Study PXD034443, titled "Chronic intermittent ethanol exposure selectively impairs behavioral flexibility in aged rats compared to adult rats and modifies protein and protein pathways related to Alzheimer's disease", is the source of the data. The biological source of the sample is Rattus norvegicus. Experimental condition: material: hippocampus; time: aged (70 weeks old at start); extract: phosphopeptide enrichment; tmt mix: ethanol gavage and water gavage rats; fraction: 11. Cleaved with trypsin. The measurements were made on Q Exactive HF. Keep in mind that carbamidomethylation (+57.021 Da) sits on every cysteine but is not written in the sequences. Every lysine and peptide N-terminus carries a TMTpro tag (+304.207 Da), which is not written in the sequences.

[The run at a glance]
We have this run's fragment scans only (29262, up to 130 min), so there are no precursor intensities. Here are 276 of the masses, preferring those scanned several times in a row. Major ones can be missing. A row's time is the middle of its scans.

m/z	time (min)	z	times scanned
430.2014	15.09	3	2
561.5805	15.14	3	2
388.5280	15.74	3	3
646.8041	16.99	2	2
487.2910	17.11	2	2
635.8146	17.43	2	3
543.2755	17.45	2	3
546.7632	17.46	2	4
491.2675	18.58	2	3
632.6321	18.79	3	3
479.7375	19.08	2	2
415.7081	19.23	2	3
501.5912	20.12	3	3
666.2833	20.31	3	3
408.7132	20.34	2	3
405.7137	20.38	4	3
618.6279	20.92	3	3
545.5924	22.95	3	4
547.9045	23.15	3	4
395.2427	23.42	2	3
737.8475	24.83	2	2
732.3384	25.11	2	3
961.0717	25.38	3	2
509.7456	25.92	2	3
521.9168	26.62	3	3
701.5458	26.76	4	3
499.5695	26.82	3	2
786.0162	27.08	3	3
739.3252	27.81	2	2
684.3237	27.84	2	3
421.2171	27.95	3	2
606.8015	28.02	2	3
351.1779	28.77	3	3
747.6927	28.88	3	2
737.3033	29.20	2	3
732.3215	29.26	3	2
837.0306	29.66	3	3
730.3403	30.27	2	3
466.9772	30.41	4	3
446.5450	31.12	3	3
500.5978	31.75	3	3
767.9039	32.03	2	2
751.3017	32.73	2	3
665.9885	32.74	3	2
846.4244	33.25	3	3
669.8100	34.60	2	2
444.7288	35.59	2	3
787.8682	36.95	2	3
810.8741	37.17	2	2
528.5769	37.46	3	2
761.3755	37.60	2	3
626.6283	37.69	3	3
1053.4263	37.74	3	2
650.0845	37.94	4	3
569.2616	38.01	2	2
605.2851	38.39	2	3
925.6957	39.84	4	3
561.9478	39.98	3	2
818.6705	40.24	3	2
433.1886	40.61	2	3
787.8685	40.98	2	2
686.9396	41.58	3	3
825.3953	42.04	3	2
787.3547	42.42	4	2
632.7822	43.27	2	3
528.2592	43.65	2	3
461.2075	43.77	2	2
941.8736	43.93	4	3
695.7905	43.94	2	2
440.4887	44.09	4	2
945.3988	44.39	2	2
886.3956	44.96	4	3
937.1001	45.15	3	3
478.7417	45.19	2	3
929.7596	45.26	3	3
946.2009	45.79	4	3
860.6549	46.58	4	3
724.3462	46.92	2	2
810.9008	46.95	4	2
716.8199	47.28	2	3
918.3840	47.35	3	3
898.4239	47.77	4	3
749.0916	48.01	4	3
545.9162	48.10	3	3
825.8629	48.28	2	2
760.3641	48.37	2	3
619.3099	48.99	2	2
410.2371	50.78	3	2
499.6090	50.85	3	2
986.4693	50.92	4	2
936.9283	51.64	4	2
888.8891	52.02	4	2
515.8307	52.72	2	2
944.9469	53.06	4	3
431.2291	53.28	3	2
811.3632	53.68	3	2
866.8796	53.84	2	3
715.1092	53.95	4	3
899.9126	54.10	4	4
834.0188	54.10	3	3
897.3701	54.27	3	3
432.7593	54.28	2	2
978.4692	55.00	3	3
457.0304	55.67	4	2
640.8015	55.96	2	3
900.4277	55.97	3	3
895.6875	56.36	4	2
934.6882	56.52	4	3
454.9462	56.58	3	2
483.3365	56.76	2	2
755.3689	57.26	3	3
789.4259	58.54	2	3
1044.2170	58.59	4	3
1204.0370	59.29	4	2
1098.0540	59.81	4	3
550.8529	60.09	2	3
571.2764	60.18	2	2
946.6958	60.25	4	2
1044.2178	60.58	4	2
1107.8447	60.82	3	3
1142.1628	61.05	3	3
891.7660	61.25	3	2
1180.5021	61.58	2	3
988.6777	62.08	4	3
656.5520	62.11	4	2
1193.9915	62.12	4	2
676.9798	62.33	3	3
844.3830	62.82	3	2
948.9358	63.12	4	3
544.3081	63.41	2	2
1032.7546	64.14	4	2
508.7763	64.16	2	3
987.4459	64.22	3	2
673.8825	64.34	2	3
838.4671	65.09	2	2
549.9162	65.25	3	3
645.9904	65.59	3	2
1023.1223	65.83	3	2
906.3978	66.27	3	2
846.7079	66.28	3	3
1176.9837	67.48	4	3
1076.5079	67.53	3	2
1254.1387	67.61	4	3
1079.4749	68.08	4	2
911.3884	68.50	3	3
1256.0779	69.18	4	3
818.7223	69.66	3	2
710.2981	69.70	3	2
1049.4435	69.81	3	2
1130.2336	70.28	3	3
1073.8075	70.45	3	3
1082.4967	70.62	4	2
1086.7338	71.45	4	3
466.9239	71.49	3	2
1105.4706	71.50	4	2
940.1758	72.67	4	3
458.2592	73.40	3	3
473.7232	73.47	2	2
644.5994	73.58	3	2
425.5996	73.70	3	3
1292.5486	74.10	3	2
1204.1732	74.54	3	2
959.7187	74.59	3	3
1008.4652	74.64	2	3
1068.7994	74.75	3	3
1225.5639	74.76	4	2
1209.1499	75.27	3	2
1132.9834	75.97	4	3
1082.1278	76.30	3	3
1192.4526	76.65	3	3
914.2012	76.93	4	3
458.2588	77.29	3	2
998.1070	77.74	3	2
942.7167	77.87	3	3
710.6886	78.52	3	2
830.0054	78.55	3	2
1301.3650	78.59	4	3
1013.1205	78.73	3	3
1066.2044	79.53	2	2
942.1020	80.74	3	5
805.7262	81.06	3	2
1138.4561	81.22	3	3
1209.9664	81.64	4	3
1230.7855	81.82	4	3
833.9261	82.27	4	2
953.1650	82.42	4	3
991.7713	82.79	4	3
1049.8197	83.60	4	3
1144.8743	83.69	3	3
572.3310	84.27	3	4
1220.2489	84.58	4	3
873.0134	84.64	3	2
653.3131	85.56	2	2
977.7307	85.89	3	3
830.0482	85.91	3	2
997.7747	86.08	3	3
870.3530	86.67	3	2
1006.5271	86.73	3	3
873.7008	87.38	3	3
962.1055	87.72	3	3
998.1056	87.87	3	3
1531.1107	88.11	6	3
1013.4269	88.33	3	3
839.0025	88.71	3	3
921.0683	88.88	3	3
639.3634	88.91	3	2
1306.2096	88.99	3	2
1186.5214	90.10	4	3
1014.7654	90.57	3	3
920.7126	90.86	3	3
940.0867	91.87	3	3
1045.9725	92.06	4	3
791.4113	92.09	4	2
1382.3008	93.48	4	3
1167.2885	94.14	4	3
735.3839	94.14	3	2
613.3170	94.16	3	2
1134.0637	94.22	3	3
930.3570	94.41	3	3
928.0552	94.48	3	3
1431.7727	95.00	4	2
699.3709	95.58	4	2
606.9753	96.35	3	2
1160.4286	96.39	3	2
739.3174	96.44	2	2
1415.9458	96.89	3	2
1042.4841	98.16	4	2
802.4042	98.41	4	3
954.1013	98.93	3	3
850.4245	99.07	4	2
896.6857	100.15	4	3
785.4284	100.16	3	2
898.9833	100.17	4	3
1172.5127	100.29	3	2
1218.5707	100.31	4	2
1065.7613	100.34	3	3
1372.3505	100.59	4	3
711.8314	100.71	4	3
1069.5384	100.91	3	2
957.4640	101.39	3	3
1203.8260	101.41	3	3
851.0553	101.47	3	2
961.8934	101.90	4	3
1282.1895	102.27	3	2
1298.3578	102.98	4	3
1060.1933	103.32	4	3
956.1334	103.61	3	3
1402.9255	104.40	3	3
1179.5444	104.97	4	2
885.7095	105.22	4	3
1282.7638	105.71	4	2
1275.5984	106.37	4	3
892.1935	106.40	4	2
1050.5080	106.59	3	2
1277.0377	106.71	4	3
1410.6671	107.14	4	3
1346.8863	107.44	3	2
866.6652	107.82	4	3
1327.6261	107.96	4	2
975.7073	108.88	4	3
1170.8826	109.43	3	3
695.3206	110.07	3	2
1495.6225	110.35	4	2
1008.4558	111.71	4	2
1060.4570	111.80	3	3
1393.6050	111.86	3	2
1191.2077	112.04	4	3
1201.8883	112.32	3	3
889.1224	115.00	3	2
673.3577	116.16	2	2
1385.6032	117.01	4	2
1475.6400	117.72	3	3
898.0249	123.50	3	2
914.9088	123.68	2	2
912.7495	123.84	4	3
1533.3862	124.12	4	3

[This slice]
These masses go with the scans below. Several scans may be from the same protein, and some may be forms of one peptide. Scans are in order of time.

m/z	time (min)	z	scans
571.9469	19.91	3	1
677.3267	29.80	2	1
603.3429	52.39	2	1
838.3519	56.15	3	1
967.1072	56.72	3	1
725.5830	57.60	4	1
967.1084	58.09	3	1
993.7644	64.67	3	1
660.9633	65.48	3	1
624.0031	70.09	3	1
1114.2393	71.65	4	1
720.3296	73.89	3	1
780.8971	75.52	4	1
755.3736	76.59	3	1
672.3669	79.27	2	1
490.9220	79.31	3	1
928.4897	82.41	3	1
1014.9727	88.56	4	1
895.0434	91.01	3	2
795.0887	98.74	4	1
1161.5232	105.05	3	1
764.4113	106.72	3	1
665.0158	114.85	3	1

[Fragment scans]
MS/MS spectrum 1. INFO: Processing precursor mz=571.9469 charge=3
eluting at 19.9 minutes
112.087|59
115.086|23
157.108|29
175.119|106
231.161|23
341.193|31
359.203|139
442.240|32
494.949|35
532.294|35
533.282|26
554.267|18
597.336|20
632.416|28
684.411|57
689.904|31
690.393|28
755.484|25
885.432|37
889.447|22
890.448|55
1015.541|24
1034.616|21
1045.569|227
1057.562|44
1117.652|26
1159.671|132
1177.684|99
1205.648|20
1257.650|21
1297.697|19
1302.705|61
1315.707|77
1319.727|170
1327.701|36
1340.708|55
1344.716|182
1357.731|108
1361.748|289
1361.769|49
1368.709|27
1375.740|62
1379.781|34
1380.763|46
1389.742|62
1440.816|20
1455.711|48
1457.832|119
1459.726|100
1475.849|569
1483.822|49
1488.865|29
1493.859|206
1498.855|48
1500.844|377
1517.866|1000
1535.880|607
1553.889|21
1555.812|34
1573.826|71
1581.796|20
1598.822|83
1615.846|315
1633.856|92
Proposed peptide: RPGS(+79.97)VHRT(+79.97)PSR
Confidence: 90%
Protein: Muscarinic acetylcholine receptor M1 (Chrm1, P08482)
Explained peaks:
m/z 359.203: y3+
m/z 175.119: y1+
m/z 112.087: Imm-R-NH3
m/z 684.411: b4-H3PO4+
m/z 442.240: y4-H3PO4+
m/z 341.193: y3-H2O+
m/z 157.108: y1-H2O+
m/z 231.161: b1++
m/z 1257.650: b8-H3PO4+

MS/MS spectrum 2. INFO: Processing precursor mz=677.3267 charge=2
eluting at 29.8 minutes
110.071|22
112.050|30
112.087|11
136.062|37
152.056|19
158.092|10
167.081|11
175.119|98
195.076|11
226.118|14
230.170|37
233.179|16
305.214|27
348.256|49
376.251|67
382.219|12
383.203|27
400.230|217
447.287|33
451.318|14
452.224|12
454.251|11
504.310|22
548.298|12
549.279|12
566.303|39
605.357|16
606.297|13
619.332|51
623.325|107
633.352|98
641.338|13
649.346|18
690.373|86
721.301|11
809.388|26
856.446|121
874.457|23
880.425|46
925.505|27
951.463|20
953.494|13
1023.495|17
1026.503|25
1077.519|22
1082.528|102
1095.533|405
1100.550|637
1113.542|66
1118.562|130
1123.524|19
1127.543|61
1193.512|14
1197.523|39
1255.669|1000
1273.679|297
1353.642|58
Proposed peptide: AAGEGPS(+79.97)PQR
Confidence: 99%
Protein: Holocarboxylase synthetase (Hlcs, D4AA38)
Explained peaks:
m/z 400.230: y3+
m/z 856.446: b7-H3PO4+
m/z 623.325: y6-H3PO4+
m/z 175.119: y1+
m/z 633.352: b4+
m/z 690.373: b5+
m/z 376.251: b1+
m/z 1353.642: precursor+
m/z 348.256: a1+
m/z 880.425: y9-H3PO4+
m/z 566.303: y5-H3PO4+
m/z 447.287: b2+
m/z 305.214: cleaved tag
m/z 383.203: y3-NH3+
m/z 809.388: y8-H3PO4+
m/z 504.310: b3+
m/z 605.357: a4+
m/z 953.494: b8-H3PO4+
m/z 382.219: y3-H2O+
m/z 112.087: Imm-R-NH3
m/z 721.301: y6+
m/z 158.092: y1-NH3+

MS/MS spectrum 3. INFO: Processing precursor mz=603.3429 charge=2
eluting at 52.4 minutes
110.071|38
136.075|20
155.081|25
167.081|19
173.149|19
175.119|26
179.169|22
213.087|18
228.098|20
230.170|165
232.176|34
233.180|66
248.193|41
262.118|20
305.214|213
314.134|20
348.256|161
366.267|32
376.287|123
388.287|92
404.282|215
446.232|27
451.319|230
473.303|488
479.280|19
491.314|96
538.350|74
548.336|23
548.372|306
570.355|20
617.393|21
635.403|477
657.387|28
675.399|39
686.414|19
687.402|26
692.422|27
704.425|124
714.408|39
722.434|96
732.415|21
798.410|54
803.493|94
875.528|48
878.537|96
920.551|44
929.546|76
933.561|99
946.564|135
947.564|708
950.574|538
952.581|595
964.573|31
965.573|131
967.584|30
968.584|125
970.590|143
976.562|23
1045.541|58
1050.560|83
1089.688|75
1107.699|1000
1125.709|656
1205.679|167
Proposed peptide: unassigned

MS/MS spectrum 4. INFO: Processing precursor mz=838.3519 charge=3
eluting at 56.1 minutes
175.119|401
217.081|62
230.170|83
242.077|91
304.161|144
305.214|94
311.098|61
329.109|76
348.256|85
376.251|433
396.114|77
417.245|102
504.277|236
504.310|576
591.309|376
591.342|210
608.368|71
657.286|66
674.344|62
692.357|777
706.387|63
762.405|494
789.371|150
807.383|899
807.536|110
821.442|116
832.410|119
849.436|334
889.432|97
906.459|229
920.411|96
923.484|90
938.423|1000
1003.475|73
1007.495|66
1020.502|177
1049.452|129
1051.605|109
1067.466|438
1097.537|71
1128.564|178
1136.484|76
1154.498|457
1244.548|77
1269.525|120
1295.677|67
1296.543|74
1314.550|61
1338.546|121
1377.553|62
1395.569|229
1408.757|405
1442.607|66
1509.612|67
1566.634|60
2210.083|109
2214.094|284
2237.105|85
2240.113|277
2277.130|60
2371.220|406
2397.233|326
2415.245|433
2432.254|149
Proposed peptide: AQSNGSGNGS(+79.97)DSEMDTSSLER
Confidence: 98%
Protein: Rho GTPase-activating protein 35 (Arhgap35, P81128)
Explained peaks:
m/z 938.423: y8+
m/z 807.383: y7+
m/z 692.357: y6+
m/z 504.310: b2+
m/z 762.405: b5+
m/z 1154.498: y10+
m/z 1067.466: y9+
m/z 376.251: b1+
m/z 175.119: y1+
m/z 591.309: y5+
m/z 849.436: b6+
m/z 504.277: y4+
m/z 1395.569: y13-H3PO4+
m/z 906.459: b7+
m/z 591.342: b3+
m/z 1020.502: b8+
m/z 789.371: y7-H2O+
m/z 304.161: y2+
m/z 1049.452: y9-H2O+
m/z 1338.546: y12-H3PO4+
m/z 1269.525: y11+
m/z 832.410: b6-NH3+
m/z 821.442: a6+
m/z 417.245: y3+
m/z 889.432: b7-NH3+
m/z 920.411: y8-H2O+
m/z 305.214: cleaved tag
m/z 348.256: a1+
m/z 1136.484: y10-H2O+
m/z 1003.475: b8-NH3+
m/z 1509.612: y14-H3PO4+
m/z 674.344: y6-H2O+
m/z 217.081: int SE
m/z 1566.634: y15-H3PO4+

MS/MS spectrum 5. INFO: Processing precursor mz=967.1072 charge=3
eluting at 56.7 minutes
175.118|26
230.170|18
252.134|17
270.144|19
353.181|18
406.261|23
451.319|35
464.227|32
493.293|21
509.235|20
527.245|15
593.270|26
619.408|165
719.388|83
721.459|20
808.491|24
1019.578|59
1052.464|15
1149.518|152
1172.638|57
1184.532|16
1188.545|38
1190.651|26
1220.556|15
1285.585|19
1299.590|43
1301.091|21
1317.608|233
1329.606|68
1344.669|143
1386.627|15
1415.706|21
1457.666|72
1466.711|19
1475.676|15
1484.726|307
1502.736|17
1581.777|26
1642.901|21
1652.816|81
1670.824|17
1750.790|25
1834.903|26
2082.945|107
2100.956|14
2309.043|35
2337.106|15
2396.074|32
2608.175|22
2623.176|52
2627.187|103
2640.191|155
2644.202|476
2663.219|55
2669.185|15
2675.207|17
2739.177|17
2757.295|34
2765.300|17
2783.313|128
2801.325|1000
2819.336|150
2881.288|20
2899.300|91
Proposed peptide: TSPEPQREDAS(+79.97)PAPGTTAEEAMSR
Confidence: 99%
Protein: Large proline-rich protein BAG6 (Bag6, Q6MG49)
Explained peaks:
m/z 1484.726: b11-H3PO4+
m/z 1317.608: y13+
m/z 1149.518: y11+
m/z 1344.669: b9+
m/z 2082.945: y20-H3PO4+
m/z 2899.300: precursor+
m/z 719.388: b4+
m/z 1652.816: b13-H3PO4+
m/z 1457.666: y15-H3PO4+
m/z 1299.590: y13-H2O+
m/z 2309.043: y22-H3PO4+
m/z 464.227: y4+
m/z 2396.074: y23-H3PO4+
m/z 593.270: y5+
m/z 175.118: y1+
m/z 1581.777: b12-H3PO4+
m/z 1750.790: b13+
m/z 406.261: b1+
m/z 1415.706: b10+
m/z 493.293: b2+
m/z 1052.464: y10+
m/z 1220.556: y12+
m/z 1386.627: y14-H3PO4+

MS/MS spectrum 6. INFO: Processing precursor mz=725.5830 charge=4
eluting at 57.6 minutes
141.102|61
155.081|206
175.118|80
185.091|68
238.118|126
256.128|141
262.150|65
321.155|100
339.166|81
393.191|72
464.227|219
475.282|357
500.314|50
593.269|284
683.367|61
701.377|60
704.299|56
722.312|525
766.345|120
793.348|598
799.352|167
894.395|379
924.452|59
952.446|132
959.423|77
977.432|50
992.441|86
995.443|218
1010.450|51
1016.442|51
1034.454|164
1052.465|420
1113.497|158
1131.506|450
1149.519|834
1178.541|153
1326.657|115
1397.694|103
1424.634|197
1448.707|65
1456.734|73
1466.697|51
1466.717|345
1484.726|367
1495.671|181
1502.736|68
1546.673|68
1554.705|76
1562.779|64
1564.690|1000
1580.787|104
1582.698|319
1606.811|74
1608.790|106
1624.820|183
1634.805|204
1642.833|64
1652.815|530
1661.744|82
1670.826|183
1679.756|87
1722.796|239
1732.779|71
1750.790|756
Same neutral mass as scan 5, at another charge. A modification may sit on another residue here, which would move the fragments between the two sites. Shared peaks include that scan's b13+, y1+, y4+, y5+, y10+ and y11+.
Proposed peptide: TS(+79.97)PEPQREDASPAPGTTAEEAMSR
Confidence: 95%
Protein: Large proline-rich protein BAG6 (Bag6, Q6MG49)
Explained peaks:
m/z 1564.690: b11-H2O+
m/z 1149.519: y11+
m/z 1750.790: b13+
m/z 793.348: y7+
m/z 1652.815: b13-H3PO4+
m/z 722.312: y6+
m/z 1131.506: y11-H2O+
m/z 1052.465: y10+
m/z 894.395: y8+
m/z 1484.726: b11-H3PO4+
m/z 475.282: b2-H3PO4+
m/z 1582.698: b11+
m/z 593.269: y5+
m/z 1722.796: a13+
m/z 464.227: y4+
m/z 995.443: y9+
m/z 155.081: int PG
m/z 1424.634: b9+
m/z 1495.671: b10+
m/z 799.352: b4+
m/z 1034.454: y10-H2O+
m/z 256.128: int ASP
m/z 238.118: int ASP-H2O
m/z 1326.657: b9-H3PO4+
m/z 1397.694: b10-H3PO4+
m/z 1679.756: b12+
m/z 1661.744: b12-H2O+
m/z 175.118: y1+
m/z 1554.705: a11+
m/z 393.191: y3+
m/z 1732.779: b13-H2O+
m/z 185.091: int SP
m/z 262.150: y2+
m/z 701.377: b4-H3PO4+
m/z 704.299: y6-H2O+
m/z 977.432: y9-H2O+

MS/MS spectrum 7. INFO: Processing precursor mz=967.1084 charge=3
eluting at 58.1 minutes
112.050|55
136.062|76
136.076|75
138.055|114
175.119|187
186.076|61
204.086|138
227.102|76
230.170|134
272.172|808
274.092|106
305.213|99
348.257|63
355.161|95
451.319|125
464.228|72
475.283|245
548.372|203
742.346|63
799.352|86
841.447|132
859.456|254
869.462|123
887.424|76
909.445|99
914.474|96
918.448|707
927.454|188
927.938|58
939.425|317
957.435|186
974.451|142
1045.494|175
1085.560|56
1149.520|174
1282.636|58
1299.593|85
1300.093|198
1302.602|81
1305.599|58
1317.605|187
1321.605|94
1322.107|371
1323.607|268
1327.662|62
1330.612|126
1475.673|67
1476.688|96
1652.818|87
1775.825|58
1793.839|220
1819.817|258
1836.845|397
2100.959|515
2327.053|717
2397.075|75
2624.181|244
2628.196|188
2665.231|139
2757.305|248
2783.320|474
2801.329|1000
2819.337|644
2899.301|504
Same neutral mass as scan 6, at another charge and at about the same time. Shared peaks include scan 6's b4+, y1+, y4+ and y11+.
Proposed peptide: TS(+79.97)PEPQREDASPAPGTTAEEAMSR
Confidence: 80%
Alternatives: T(+79.97)SPEPQREDASPAPGTTAEEAMSR 5%
Protein: Large proline-rich protein BAG6 (Bag6, Q6MG49)
Explained peaks under the best match:
m/z 2327.053: y22+
m/z 2100.959: y20+
m/z 2899.301: precursor+
m/z 475.283: b2-H3PO4+
m/z 175.119: y1+
m/z 1317.605: y13+
m/z 1149.520: y11+
m/z 305.213: cleaved tag
m/z 1476.688: y15+ iso1
m/z 1652.818: b13-H3PO4+
m/z 799.352: b4+
m/z 1299.593: y13-H2O+
m/z 464.228: y4+
m/z 1475.673: y15+

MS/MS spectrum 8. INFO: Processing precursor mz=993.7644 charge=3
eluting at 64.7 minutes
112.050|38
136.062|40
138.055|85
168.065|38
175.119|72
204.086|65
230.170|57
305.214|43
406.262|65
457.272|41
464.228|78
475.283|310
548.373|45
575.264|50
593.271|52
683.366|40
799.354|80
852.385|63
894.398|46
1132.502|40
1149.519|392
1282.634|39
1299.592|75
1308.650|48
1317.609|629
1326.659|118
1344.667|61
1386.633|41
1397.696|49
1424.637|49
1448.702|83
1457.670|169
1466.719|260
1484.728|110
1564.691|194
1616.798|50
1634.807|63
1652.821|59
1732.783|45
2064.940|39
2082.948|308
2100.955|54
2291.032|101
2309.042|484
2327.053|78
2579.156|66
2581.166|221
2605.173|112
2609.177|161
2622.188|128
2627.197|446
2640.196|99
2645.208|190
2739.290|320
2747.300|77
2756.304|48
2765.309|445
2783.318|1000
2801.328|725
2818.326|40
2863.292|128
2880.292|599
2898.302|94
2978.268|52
Compared with scan 6, the neutral mass is about 79.97 Da heavier. Recurring here: that scan's b4+, b9+, y1+, y4+, y5+, y8+ and y11+.
Proposed peptide: TS(+79.97)PEPQREDAS(+79.97)PAPGTTAEEAMSR
Confidence: 90%
Protein: Large proline-rich protein BAG6 (Bag6, Q6MG49)
Explained peaks:
m/z 1317.609: y13+
m/z 2309.042: y22-H3PO4+
m/z 1149.519: y11+
m/z 475.283: b2-H3PO4+
m/z 2082.948: y20-H3PO4+
m/z 1564.691: b11-H3PO4+
m/z 1457.670: y15-H3PO4+
m/z 1326.659: b9-H3PO4+
m/z 799.354: b4+
m/z 464.228: y4+
m/z 1299.592: y13-H2O+
m/z 175.119: y1+
m/z 406.262: b1+
m/z 593.271: y5+
m/z 575.264: y11++
m/z 1424.637: b9+
m/z 1397.696: b10-H3PO4+
m/z 894.398: y8+
m/z 1732.783: b13-H3PO4+
m/z 305.214: cleaved tag
m/z 1386.633: y14-H3PO4+
m/z 1132.502: y11-NH3+

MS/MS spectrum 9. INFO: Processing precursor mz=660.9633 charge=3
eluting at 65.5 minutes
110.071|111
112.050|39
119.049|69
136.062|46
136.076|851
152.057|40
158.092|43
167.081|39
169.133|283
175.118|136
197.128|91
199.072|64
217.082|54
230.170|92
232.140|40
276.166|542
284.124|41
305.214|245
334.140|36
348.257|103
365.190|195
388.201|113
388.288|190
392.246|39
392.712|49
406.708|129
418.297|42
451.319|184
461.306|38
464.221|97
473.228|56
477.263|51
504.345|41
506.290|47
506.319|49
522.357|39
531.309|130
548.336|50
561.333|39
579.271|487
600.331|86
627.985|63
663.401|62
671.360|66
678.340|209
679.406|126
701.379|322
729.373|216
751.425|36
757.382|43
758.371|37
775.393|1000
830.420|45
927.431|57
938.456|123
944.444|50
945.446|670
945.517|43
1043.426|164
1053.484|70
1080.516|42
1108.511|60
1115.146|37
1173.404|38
Proposed peptide: PES(+79.97)ETDYPVSTDTR
Confidence: 98%
Protein: Neurobeachin (Nbea, A0A8I6AP41)
Explained peaks:
m/z 775.393: y7+
m/z 136.076: Imm-Y
m/z 945.446: b6-H3PO4+
m/z 276.166: y2+
m/z 579.271: y5+
m/z 169.133: int PV-CO
m/z 305.214: cleaved tag
m/z 729.373: b4-H3PO4+
m/z 678.340: y6+
m/z 1043.426: b6+
m/z 175.118: y1+
m/z 531.309: b2+
m/z 938.456: y8+
m/z 388.201: y7++
m/z 197.128: int PV
m/z 600.331: b3-H3PO4+
m/z 1053.484: y9+
m/z 199.072: int TD-H2O
m/z 1108.511: b7-H3PO4+
m/z 217.082: int TD
m/z 830.420: b5-H3PO4+
m/z 158.092: y1-NH3+
m/z 757.382: y7-H2O+
m/z 758.371: y7-NH3+

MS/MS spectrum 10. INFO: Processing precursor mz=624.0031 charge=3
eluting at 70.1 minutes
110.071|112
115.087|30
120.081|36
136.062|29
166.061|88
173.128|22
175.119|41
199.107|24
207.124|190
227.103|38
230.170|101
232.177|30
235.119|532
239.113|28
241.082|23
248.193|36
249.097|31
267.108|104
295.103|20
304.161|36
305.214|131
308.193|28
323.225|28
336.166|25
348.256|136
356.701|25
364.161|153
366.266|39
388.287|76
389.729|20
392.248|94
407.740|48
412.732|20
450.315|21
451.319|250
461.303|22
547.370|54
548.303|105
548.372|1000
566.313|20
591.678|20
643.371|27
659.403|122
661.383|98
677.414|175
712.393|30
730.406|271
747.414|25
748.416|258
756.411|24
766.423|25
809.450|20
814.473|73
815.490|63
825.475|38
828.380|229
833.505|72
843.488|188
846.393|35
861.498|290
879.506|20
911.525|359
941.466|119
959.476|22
Proposed peptide: SSS(+79.97)LSIPHEPK
Confidence: 50%
Alternatives: SS(+79.97)SLSIPHEPK 45%
Protein: SH3 and multiple ankyrin repeat domains protein 3 (Shank3, Q9JLU4)
Explained peaks under the best match:
m/z 548.372: y2+
m/z 235.119: int PH
m/z 911.525: y5+
m/z 861.498: b6-H3PO4+
m/z 748.416: b5-H3PO4+
m/z 451.319: y1+
m/z 828.380: b5-H2O+
m/z 207.124: int PH-CO
m/z 677.414: y3+
m/z 364.161: int PHE
m/z 305.214: cleaved tag
m/z 659.403: y3-H2O+
m/z 941.466: b6-H2O+
m/z 110.071: Imm-H
m/z 548.303: b3-H3PO4+
m/z 267.108: int HE
m/z 661.383: b4-H3PO4+
m/z 392.248: b1+
m/z 814.473: y4+
m/z 407.740: y4++
m/z 227.103: int EP
m/z 846.393: b5+
m/z 249.097: int HE-H2O
m/z 239.113: int HE-CO
m/z 199.107: int EP-CO
m/z 959.476: b6+

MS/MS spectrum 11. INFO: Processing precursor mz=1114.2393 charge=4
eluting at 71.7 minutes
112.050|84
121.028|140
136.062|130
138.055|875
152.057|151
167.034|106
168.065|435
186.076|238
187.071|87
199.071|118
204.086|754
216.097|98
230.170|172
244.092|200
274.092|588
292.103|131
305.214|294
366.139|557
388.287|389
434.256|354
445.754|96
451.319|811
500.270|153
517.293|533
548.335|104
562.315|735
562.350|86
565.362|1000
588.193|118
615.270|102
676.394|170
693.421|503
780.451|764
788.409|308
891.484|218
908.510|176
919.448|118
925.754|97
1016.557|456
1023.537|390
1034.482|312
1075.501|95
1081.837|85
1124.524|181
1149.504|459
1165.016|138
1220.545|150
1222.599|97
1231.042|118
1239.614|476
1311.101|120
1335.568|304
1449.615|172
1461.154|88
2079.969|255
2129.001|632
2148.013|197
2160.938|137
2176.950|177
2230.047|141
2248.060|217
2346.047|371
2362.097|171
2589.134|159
Proposed peptide: EQPEMDDADNS(+79.97)EKS(+79.97)VNEENGEVSEDQSQNK
Confidence: 95%
Protein: Serine/threonine-protein kinase PRP4 homolog (Prp4k, Q5RKH1)
Explained peaks:
m/z 565.362: y2+
m/z 451.319: y1+
m/z 780.451: y4+
m/z 562.315: b2+
m/z 693.421: y3+
m/z 1239.614: y8+
m/z 1149.504: b7+
m/z 1023.537: y6+
m/z 2346.047: b15-H3PO4+
m/z 434.256: b1+
m/z 1034.482: b6+
m/z 788.409: b4+
m/z 1335.568: b9+
m/z 305.214: cleaved tag
m/z 2079.969: b13-H3PO4+
m/z 891.484: y5-NH3+
m/z 244.092: int NE
m/z 908.510: y5+
m/z 1449.615: b10+
m/z 676.394: y3-NH3+
m/z 2589.134: b17-H3PO4+
m/z 1220.545: b8+
m/z 2160.938: b13-NH3+
m/z 588.193: int PEMDD
m/z 919.448: b5+
m/z 548.335: y2-NH3+
m/z 216.097: int QS
m/z 445.754: y5-H2O++
m/z 187.071: int DA
m/z 562.350: int EK

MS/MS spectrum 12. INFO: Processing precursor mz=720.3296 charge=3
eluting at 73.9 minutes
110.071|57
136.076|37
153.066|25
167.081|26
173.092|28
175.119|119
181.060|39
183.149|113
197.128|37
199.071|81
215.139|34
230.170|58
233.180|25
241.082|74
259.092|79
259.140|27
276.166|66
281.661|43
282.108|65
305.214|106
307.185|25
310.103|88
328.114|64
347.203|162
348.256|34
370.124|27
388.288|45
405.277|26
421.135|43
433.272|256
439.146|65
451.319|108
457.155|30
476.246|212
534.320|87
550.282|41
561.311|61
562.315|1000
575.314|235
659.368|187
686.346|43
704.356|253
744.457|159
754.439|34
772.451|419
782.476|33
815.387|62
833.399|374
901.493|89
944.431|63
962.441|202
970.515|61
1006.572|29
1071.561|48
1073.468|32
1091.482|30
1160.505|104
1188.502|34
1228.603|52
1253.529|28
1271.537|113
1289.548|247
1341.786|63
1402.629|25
Proposed peptide: QEPIES(+79.97)EEEEVEATR
Confidence: 99%
Protein: Histone deacetylase 4 (Hdac4, Q99P99)
Explained peaks:
m/z 562.315: b2+
m/z 772.451: b4+
m/z 833.399: y7+
m/z 433.272: b1+
m/z 704.356: y6+
m/z 1289.548: y11-H3PO4+
m/z 575.314: y5+
m/z 476.246: y4+
m/z 962.441: y8+
m/z 659.368: b3+
m/z 347.203: y3+
m/z 744.457: a4+
m/z 175.119: y1+
m/z 305.214: cleaved tag
m/z 1160.505: y10-H3PO4+
m/z 901.493: b5+
m/z 534.320: a2+
m/z 259.092: int EE
m/z 241.082: int EE-H2O
m/z 276.166: y2+
m/z 944.431: y8-H2O+
m/z 815.387: y7-H2O+
m/z 970.515: b6-H3PO4+
m/z 1228.603: b8-H3PO4+
m/z 686.346: y6-H2O+
m/z 754.439: b4-H2O+
m/z 1073.468: y9-H2O+
m/z 1091.482: y9+
m/z 173.092: int AT
m/z 259.140: y2-NH3+
m/z 405.277: a1+
m/z 1402.629: y12-H3PO4+

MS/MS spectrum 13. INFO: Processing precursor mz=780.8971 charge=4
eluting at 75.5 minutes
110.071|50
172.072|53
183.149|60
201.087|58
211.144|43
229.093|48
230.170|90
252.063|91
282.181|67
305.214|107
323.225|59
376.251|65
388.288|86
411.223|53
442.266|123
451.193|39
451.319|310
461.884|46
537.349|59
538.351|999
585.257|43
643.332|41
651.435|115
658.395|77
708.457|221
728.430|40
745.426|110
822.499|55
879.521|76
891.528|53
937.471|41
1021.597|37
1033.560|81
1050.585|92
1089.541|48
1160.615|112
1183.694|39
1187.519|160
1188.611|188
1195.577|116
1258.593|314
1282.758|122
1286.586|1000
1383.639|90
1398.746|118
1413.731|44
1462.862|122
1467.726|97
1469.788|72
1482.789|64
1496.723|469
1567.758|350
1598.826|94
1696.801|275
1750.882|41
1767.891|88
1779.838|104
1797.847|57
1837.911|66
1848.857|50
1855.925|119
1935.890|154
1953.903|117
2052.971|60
Proposed peptide: RQSS(+79.97)PSCVPIAETSSVGNGNGISK
Confidence: 75%
Alternatives: RQS(+79.97)SPSCVPIAETSSVGNGNGISK 15%; RQSSPS(+79.97)CVPIAETSSVGNGNGISK 10%
Protein: Mitogen-activated protein kinase kinase kinase kinase (Map4k5, A0A8I6AJ75)
Explained peaks under the best match:
m/z 1286.586: b8+
m/z 538.351: y2+
m/z 1496.723: b10+
m/z 1567.758: b11+
m/z 1258.593: a8+
m/z 451.319: y1+
m/z 1696.801: b12+
m/z 708.457: y4+
m/z 1188.611: b8-H3PO4+
m/z 1187.519: b7+
m/z 1398.746: b10-H3PO4+
m/z 1953.903: b15-H2O+
m/z 651.435: y3+
m/z 745.426: b4-H3PO4+
m/z 305.214: cleaved tag
m/z 1779.838: b13-H2O+
m/z 1598.826: b12-H3PO4+
m/z 1050.585: y8+
m/z 1383.639: b9+
m/z 1033.560: y8-NH3+
m/z 658.395: b3-H2O+
m/z 879.521: y6+
m/z 1469.788: b11-H3PO4+
m/z 282.181: int PIA
m/z 2052.971: b16-H2O+
m/z 183.149: int PI-CO
m/z 201.087: int AE
m/z 1797.847: b13+
m/z 822.499: y5+
m/z 411.223: int PIAE
m/z 172.072: int GN
m/z 1089.541: b7-H3PO4+
m/z 229.093: int GNG
m/z 585.257: b7-H2O++
m/z 211.144: int PI
m/z 643.332: b9-H3PO4++
m/z 937.471: b15-H3PO4++

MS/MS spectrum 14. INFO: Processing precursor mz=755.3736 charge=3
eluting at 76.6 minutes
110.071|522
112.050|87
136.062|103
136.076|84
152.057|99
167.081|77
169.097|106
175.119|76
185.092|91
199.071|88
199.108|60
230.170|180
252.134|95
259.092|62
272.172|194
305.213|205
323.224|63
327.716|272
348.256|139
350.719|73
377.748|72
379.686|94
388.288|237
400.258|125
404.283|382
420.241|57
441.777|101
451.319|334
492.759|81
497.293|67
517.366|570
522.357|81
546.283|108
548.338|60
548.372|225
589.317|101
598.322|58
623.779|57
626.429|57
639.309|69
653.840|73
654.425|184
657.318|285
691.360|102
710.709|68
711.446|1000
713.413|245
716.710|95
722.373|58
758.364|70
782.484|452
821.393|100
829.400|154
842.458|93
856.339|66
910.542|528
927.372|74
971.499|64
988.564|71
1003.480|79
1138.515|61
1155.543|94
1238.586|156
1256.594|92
Proposed peptide: VLHGAQT(+79.97)SDEEKDF
Confidence: 60%
Alternatives: VLHGAQTS(+79.97)DEEKDF 40%
Protein: SRA stem-loop-interacting RNA-binding protein, mitochondrial (Slirp, D4A4W6)
Explained peaks under the best match:
m/z 711.446: b4+
m/z 517.366: b2+
m/z 910.542: b6+
m/z 110.071: Imm-H
m/z 782.484: b5+
m/z 404.283: b1+
m/z 327.716: b3++
m/z 713.413: y3+
m/z 305.213: cleaved tag
m/z 654.425: b3+
m/z 546.283: b7++
m/z 1155.543: y7-H2O+
m/z 842.458: y4+
m/z 1256.594: y8-H3PO4+
m/z 497.293: b7-H3PO4++
m/z 971.499: y5+
m/z 259.092: int EE
m/z 548.338: int KD
m/z 598.322: b9-H3PO4++
m/z 626.429: a3+

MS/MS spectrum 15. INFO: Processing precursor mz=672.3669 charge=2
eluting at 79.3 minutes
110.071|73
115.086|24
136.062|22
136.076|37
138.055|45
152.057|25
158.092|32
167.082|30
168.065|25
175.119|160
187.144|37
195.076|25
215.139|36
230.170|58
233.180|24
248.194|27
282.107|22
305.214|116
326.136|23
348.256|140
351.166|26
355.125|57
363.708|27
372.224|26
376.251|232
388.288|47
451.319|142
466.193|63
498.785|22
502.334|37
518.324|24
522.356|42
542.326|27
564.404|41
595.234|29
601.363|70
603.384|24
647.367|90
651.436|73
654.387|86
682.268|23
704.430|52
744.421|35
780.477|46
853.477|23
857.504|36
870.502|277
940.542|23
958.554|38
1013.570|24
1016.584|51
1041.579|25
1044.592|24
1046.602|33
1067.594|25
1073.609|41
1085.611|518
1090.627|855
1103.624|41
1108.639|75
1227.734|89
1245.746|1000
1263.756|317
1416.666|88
Proposed peptide: APS(+79.97)TTLTLR
Confidence: 99%
Protein: SH3 and multiple ankyrin repeat domains protein 3 (Shank3, Q9JLU4)
Explained peaks:
m/z 870.502: y8-H3PO4+
m/z 376.251: b1+
m/z 175.119: y1+
m/z 348.256: a1+
m/z 305.214: cleaved tag
m/z 704.430: y6+
m/z 958.554: b7-H3PO4+
m/z 502.334: y4+
m/z 857.504: b6-H3PO4+
m/z 744.421: b5-H3PO4+
m/z 158.092: y1-NH3+
m/z 542.326: b3-H3PO4+
m/z 372.224: y3-NH3+
m/z 603.384: y5+

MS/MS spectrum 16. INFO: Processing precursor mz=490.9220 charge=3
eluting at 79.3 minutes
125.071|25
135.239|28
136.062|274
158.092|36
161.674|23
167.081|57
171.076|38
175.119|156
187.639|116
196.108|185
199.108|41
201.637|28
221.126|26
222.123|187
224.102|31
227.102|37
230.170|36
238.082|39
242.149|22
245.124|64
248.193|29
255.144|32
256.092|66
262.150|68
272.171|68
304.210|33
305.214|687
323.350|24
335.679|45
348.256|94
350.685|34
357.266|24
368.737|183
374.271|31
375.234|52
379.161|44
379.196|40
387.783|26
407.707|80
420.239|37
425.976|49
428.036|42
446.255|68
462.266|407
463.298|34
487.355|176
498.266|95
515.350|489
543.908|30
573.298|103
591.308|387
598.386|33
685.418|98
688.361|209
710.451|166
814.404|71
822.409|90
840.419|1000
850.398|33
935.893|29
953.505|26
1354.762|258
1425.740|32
Proposed peptide: PLTS(+79.97)PESLSR
Confidence: 90%
Alternatives: PLT(+79.97)SPESLSR 5%
Protein: Large proline-rich protein BAG6 (Bag6, Q6MG49)
Explained peaks under the best match:
m/z 305.214: cleaved tag
m/z 515.350: b2+
m/z 462.266: y4+
m/z 591.308: y5+
m/z 688.361: y6+
m/z 487.355: a2+
m/z 175.119: y1+
m/z 573.298: y5-H2O+
m/z 685.418: b4-H3PO4+
m/z 262.150: y2+
m/z 245.124: y2-NH3+
m/z 375.234: y3+
m/z 335.679: y6-H2O++
m/z 379.196: y7-H3PO4++
m/z 158.092: y1-NH3+
m/z 598.386: b3-H2O+
m/z 374.271: a1+

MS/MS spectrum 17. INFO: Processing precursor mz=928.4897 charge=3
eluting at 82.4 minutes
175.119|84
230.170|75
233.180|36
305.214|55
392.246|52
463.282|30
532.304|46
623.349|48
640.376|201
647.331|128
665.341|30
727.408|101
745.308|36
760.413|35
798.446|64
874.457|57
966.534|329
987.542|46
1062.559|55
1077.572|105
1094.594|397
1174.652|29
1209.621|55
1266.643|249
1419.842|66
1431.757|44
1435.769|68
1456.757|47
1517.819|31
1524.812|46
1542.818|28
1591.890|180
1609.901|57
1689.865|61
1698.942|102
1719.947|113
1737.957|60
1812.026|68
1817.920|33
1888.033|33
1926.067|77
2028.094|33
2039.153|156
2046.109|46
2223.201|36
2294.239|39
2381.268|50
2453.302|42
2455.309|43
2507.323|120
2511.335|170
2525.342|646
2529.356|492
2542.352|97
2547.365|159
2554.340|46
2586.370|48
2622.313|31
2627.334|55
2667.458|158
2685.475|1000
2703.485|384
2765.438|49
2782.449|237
Proposed peptide: SAS(+79.97)DINLKGDQPAASPGPTLR
Confidence: 99%
Protein: SH3 and multiple ankyrin repeat domains protein 3 (Shank3, Q9JLU4)
Explained peaks:
m/z 1094.594: y11+
m/z 966.534: y10+
m/z 1266.643: y13+
m/z 640.376: y6+
m/z 1591.890: b10-H3PO4+
m/z 2039.153: y17+
m/z 647.331: b4-H3PO4+
m/z 1719.947: b11-H3PO4+
m/z 1077.572: y11-NH3+
m/z 1698.942: y14+
m/z 727.408: y7+
m/z 175.119: y1+
m/z 1926.067: y16+
m/z 1812.026: y15+
m/z 1419.842: b8-H3PO4+
m/z 798.446: y8+
m/z 1689.865: b10+
m/z 874.457: b6-H3PO4+
m/z 1209.621: y12+
m/z 305.214: cleaved tag
m/z 392.246: b1+
m/z 623.349: y6-NH3+
m/z 987.542: b7-H3PO4+
m/z 532.304: b3-H3PO4+
m/z 2046.109: b15-H3PO4+
m/z 2294.239: y20-H3PO4+
m/z 745.308: b4+
m/z 2223.201: y19-H3PO4+
m/z 760.413: b5-H3PO4+
m/z 1888.033: b13-H3PO4+
m/z 1817.920: b11+
m/z 1517.819: b8+
m/z 463.282: b2+

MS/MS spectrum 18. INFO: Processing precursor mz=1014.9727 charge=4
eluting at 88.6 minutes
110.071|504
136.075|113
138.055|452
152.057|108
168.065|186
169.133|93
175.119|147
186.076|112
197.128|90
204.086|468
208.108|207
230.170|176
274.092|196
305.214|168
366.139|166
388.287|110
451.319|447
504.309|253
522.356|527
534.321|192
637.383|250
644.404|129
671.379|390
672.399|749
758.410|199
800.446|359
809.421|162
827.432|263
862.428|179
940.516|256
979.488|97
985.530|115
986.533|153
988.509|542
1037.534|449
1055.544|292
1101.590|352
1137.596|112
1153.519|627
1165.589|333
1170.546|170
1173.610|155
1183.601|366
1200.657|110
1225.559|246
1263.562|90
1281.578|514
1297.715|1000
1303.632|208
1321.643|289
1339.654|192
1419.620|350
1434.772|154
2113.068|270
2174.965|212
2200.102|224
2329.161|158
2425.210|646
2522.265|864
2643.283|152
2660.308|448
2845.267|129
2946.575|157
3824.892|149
Proposed peptide: TQHSS(+79.97)LDQSS(+79.97)PPQSGVSASYNHPVLGMYDAK
Confidence: 85%
Alternatives: TQHSS(+79.97)LDQS(+79.97)SPPQSGVSASYNHPVLGMYDAK 5%
Protein: Histone deacetylase 4 (Hdac4, Q99P99)
Explained peaks under the best match:
m/z 1297.715: y9+
m/z 2522.265: y21+
m/z 2425.210: y20+
m/z 1153.519: b7+
m/z 988.509: y6+
m/z 522.356: y2+
m/z 1281.578: b8+
m/z 110.071: Imm-H
m/z 451.319: y1+
m/z 671.379: b3+
m/z 1183.601: b8-H3PO4+
m/z 800.446: y4+
m/z 1101.590: y7+
m/z 1055.544: b7-H3PO4+
m/z 2113.068: y17+
m/z 827.432: b5-H3PO4+
m/z 940.516: b6-H3PO4+
m/z 637.383: y3+
m/z 2200.102: y18+
m/z 758.410: b4+
m/z 1339.654: y23-H3PO4++
m/z 534.321: b2+
m/z 305.214: cleaved tag
m/z 1434.772: y10+
m/z 136.075: Imm-Y
m/z 1200.657: y8+
m/z 169.133: int PV-CO
m/z 1263.562: b8-H2O+
m/z 197.128: int PV

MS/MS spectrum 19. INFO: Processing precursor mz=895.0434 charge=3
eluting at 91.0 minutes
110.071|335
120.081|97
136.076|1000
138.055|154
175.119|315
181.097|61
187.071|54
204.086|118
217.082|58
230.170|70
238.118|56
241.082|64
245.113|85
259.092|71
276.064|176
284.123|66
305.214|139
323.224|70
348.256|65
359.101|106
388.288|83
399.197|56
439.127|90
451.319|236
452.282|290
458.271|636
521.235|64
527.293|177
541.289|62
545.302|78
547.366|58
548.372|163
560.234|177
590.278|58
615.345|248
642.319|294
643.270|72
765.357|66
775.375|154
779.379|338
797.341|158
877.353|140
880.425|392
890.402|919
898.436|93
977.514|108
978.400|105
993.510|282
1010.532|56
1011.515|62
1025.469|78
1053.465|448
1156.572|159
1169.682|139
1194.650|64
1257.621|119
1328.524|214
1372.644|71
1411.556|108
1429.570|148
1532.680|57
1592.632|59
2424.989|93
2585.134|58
Proposed peptide: FYCDYCDTYLTHDS(+79.97)PSVR
Confidence: 99%
Protein: U1 small nuclear ribonucleoprotein C (Snrpc, D3ZCL3)
Explained peaks:
m/z 136.076: Imm-Y
m/z 890.402: b4+
m/z 458.271: y4+
m/z 1053.465: b5+
m/z 880.425: y8-H3PO4+
m/z 779.379: y7-H3PO4+
m/z 110.071: Imm-H
m/z 175.119: y1+
m/z 642.319: y6-H3PO4+
m/z 452.282: b1+
m/z 993.510: y9-H3PO4+
m/z 615.345: b2+
m/z 1328.524: b7+
m/z 527.293: y5-H3PO4+
m/z 276.064: int CD
m/z 1156.572: y10-H3PO4+
m/z 775.375: b3+
m/z 1429.570: b8+
m/z 877.353: y7+
m/z 305.214: cleaved tag
m/z 1257.621: y11-H3PO4+
m/z 1411.556: b8-H2O+
m/z 978.400: y8+
m/z 120.081: Imm-F
m/z 439.127: int YCD
m/z 1025.469: a5+
m/z 1372.644: y12-H3PO4+
m/z 1592.632: b9+
m/z 217.082: int DT
m/z 1532.680: y13-H3PO4+

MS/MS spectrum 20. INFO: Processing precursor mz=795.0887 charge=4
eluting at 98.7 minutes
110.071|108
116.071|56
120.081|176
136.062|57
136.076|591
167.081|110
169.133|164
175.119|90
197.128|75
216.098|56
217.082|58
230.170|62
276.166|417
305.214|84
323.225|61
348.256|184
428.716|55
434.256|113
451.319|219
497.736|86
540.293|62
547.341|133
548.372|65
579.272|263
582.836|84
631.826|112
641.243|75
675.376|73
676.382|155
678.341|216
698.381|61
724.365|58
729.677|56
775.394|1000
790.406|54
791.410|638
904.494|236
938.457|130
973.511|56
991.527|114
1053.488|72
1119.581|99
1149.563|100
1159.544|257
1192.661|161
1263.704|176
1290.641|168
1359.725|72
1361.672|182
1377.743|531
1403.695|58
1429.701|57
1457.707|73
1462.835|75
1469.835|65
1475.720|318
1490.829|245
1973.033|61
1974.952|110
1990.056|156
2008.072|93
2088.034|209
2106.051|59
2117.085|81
Proposed peptide: EIEDLSQSQS(+79.97)PES(+79.97)ETDYPVSTDTR
Confidence: 50%
Alternatives: EIEDLSQS(+79.97)QSPES(+79.97)ETDYPVSTDTR 15%; EIEDLSQSQS(+79.97)PESET(+79.97)DYPVSTDTR 15%; EIEDLSQS(+79.97)QS(+79.97)PESETDYPVSTDTR 10%
Protein: Neurobeachin (Nbea, A0A8I6AP41)
Explained peaks under the best match:
m/z 775.394: y7+
m/z 791.410: b4+
m/z 136.076: Imm-Y
m/z 276.166: y2+
m/z 579.272: y5+
m/z 904.494: b5+
m/z 678.341: y6+
m/z 169.133: int PV-CO
m/z 676.382: b3+
m/z 547.341: b2+
m/z 938.457: y8+
m/z 991.527: b6+
m/z 434.256: b1+
m/z 1119.581: b7+
m/z 175.119: y1+
m/z 305.214: cleaved tag
m/z 197.128: int PV
m/z 1053.488: y9+
m/z 217.082: int TD
m/z 1403.695: b10-H3PO4+
m/z 973.511: b6-H2O+
m/z 216.098: int SQ

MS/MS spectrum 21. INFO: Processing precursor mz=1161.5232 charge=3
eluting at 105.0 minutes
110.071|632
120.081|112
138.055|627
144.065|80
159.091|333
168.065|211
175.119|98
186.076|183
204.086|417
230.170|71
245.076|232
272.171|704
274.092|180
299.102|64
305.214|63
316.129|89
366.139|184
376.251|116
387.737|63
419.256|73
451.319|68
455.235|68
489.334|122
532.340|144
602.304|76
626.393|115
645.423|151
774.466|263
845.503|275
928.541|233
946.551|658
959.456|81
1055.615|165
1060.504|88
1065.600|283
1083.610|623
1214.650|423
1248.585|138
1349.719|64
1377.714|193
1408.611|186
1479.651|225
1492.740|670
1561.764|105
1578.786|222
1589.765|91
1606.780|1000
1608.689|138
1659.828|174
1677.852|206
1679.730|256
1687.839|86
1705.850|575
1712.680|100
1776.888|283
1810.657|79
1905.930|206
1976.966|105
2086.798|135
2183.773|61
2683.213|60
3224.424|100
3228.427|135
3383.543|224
Proposed peptide: NIIEATHMYDNVAEACSTTEEVFNS(+79.97)PR
Confidence: 99%
Protein: Rho GTPase-activating protein 35 (Arhgap35, P81128)
Explained peaks:
m/z 1606.780: b11+
m/z 272.171: y2+
m/z 1492.740: b10+
m/z 946.551: b6+
m/z 110.071: Imm-H
m/z 1083.610: b7+
m/z 1705.850: b12+
m/z 1214.650: b8+
m/z 1776.888: b13+
m/z 1065.600: b7-H2O+
m/z 845.503: b5+
m/z 774.466: b4+
m/z 1679.730: y15-H3PO4+
m/z 928.541: b6-H2O+
m/z 1479.651: y13-H3PO4+
m/z 1578.786: a11+
m/z 1677.852: a12+
m/z 1905.930: b14+
m/z 1377.714: b9+
m/z 1408.611: y12-H3PO4+
m/z 1055.615: a7+
m/z 645.423: b3+
m/z 532.340: b2+
m/z 1248.585: y11-H3PO4+
m/z 1608.689: y14-H3PO4+
m/z 120.081: Imm-F
m/z 1976.966: b15+
m/z 175.119: y1+
m/z 1589.765: b11-NH3+
m/z 1060.504: y9-H3PO4+
m/z 1687.839: b12-H2O+
m/z 959.456: y8-H3PO4+
m/z 602.304: y5-H3PO4+
m/z 419.256: b1+
m/z 455.235: y4-H3PO4+
m/z 1349.719: a9+
m/z 305.214: cleaved tag

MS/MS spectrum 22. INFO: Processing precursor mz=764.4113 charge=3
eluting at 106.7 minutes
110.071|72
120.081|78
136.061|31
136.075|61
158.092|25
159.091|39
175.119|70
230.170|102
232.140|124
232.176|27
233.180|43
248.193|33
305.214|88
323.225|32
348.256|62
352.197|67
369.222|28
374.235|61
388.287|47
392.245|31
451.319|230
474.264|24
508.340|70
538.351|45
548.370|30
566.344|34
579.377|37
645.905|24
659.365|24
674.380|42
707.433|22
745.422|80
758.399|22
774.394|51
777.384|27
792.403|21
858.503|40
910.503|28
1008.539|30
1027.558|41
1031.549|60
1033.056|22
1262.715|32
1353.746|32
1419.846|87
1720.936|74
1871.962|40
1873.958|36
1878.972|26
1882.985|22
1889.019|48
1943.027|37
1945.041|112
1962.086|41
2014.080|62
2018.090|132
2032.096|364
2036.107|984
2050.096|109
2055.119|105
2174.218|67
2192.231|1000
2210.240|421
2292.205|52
Proposed peptide: S(+79.97)VGEDEKLASLLEGR
Confidence: 90%
Protein: SH3 and multiple ankyrin repeat domains protein 3 (Shank3, Q9JLU4)
Explained peaks:
m/z 232.140: y2+
m/z 305.214: cleaved tag
m/z 1419.846: y10+
m/z 745.422: y7+
m/z 1720.936: y13+
m/z 175.119: y1+
m/z 774.394: b5-H3PO4+
m/z 674.380: y6+
m/z 1962.086: b13-H3PO4+
m/z 858.503: y8+
m/z 910.503: y14++
m/z 158.092: y1-NH3+
m/z 474.264: y4+
m/z 659.365: b4-H3PO4+
m/z 645.905: y9++
m/z 758.399: precursor-H2O+++

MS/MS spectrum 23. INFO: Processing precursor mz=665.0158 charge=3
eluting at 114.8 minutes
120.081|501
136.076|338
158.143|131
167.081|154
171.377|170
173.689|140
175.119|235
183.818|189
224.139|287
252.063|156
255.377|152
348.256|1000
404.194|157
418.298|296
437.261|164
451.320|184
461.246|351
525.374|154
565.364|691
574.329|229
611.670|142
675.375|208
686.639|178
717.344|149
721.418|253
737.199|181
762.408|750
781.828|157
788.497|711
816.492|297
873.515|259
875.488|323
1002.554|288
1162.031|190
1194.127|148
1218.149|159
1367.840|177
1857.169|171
Proposed peptide: LFSS(+79.97)LGELSTISAQR
Confidence: 70%
Alternatives: LFS(+79.97)SLGELSTISAQR 30%
Protein: SH3 and multiple ankyrin repeat domains protein 3 (Shank3, Q9JLU4)
Explained peaks under the best match:
m/z 762.408: y7+
m/z 565.364: b2+
m/z 120.081: Imm-F
m/z 461.246: y4+
m/z 875.488: y8+
m/z 418.298: b1+
m/z 721.418: b4-H3PO4+
m/z 175.119: y1+
m/z 574.329: y5+
m/z 675.375: y6+

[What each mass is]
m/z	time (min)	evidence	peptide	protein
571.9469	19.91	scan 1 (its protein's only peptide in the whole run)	RPGS(+79.97)VHRT(+79.97)PSR	Chrm1 (rests on one peptide)
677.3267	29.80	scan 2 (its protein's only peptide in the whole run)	AAGEGPS(+79.97)PQR	Hlcs (rests on one peptide)
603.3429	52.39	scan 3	unknown	-
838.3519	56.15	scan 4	AQSNGSGNGS(+79.97)DSEMDTSSLER	Arhgap35
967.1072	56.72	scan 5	TSPEPQREDAS(+79.97)PAPGTTAEEAMSR	Bag6
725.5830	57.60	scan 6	TS(+79.97)PEPQREDASPAPGTTAEEAMSR	Bag6
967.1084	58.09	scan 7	TS(+79.97)PEPQREDASPAPGTTAEEAMSR (site uncertain)	Bag6
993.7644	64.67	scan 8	TS(+79.97)PEPQREDAS(+79.97)PAPGTTAEEAMSR	Bag6
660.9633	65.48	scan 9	PES(+79.97)ETDYPVSTDTR	Nbea
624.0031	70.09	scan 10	SSS(+79.97)LSIPHEPK (site uncertain)	Shank3
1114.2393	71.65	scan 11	EQPEMDDADNS(+79.97)EKS(+79.97)VNEENGEVSEDQSQNK	Prp4k
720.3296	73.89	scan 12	QEPIES(+79.97)EEEEVEATR	Hdac4
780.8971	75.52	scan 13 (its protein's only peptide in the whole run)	RQSS(+79.97)PSCVPIAETSSVGNGNGISK (site uncertain)	Map4k5 (rests on one peptide)
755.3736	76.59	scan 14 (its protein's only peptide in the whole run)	VLHGAQT(+79.97)SDEEKDF (site uncertain)	Slirp (rests on one peptide)
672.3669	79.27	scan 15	APS(+79.97)TTLTLR	Shank3
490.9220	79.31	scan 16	PLTS(+79.97)PESLSR (site uncertain)	Bag6
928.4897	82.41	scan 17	SAS(+79.97)DINLKGDQPAASPGPTLR	Shank3
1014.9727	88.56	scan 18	TQHSS(+79.97)LDQSS(+79.97)PPQSGVSASYNHPVLGMYDAK (site uncertain)	Hdac4
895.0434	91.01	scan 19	FYCDYCDTYLTHDS(+79.97)PSVR	Snrpc
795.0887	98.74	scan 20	EIEDLSQSQS(+79.97)PES(+79.97)ETDYPVSTDTR (site uncertain)	Nbea
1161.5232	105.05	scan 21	NIIEATHMYDNVAEACSTTEEVFNS(+79.97)PR	Arhgap35
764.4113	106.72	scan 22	S(+79.97)VGEDEKLASLLEGR	Shank3
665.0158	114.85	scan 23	LFSS(+79.97)LGELSTISAQR (site uncertain)	Shank3

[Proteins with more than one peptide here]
- Scans 4 and 21: 2 peptides of Rho GTPase-activating protein 35 (Arhgap35, P81128). These scans cover residues 946-972 and 1125-1145 of its 1499 residues.
- Scans 5, 6, 7, 8 and 16: 2 peptides of Large proline-rich protein BAG6 (Bag6, Q6MG49). These scans cover residues 977-1000 and 1092-1101 of its 1146 residues.
- Scans 9 and 20: 2 peptides of Neurobeachin (Nbea, A0A8I6AP41). These scans cover residues 994-1017 of its 2956 residues.
- Scans 10, 15, 17, 22 and 23: 5 peptides of SH3 and multiple ankyrin repeat domains protein 3 (Shank3, Q9JLU4). These scans cover residues 373-393, 683-691, 781-795, 1546-1560 and 1621-1631 of its 1740 residues.
- Scans 12 and 18: 2 peptides of Histone deacetylase 4 (Hdac4, Q99P99). These scans cover residues 205-235 and 558-572 of its 1077 residues.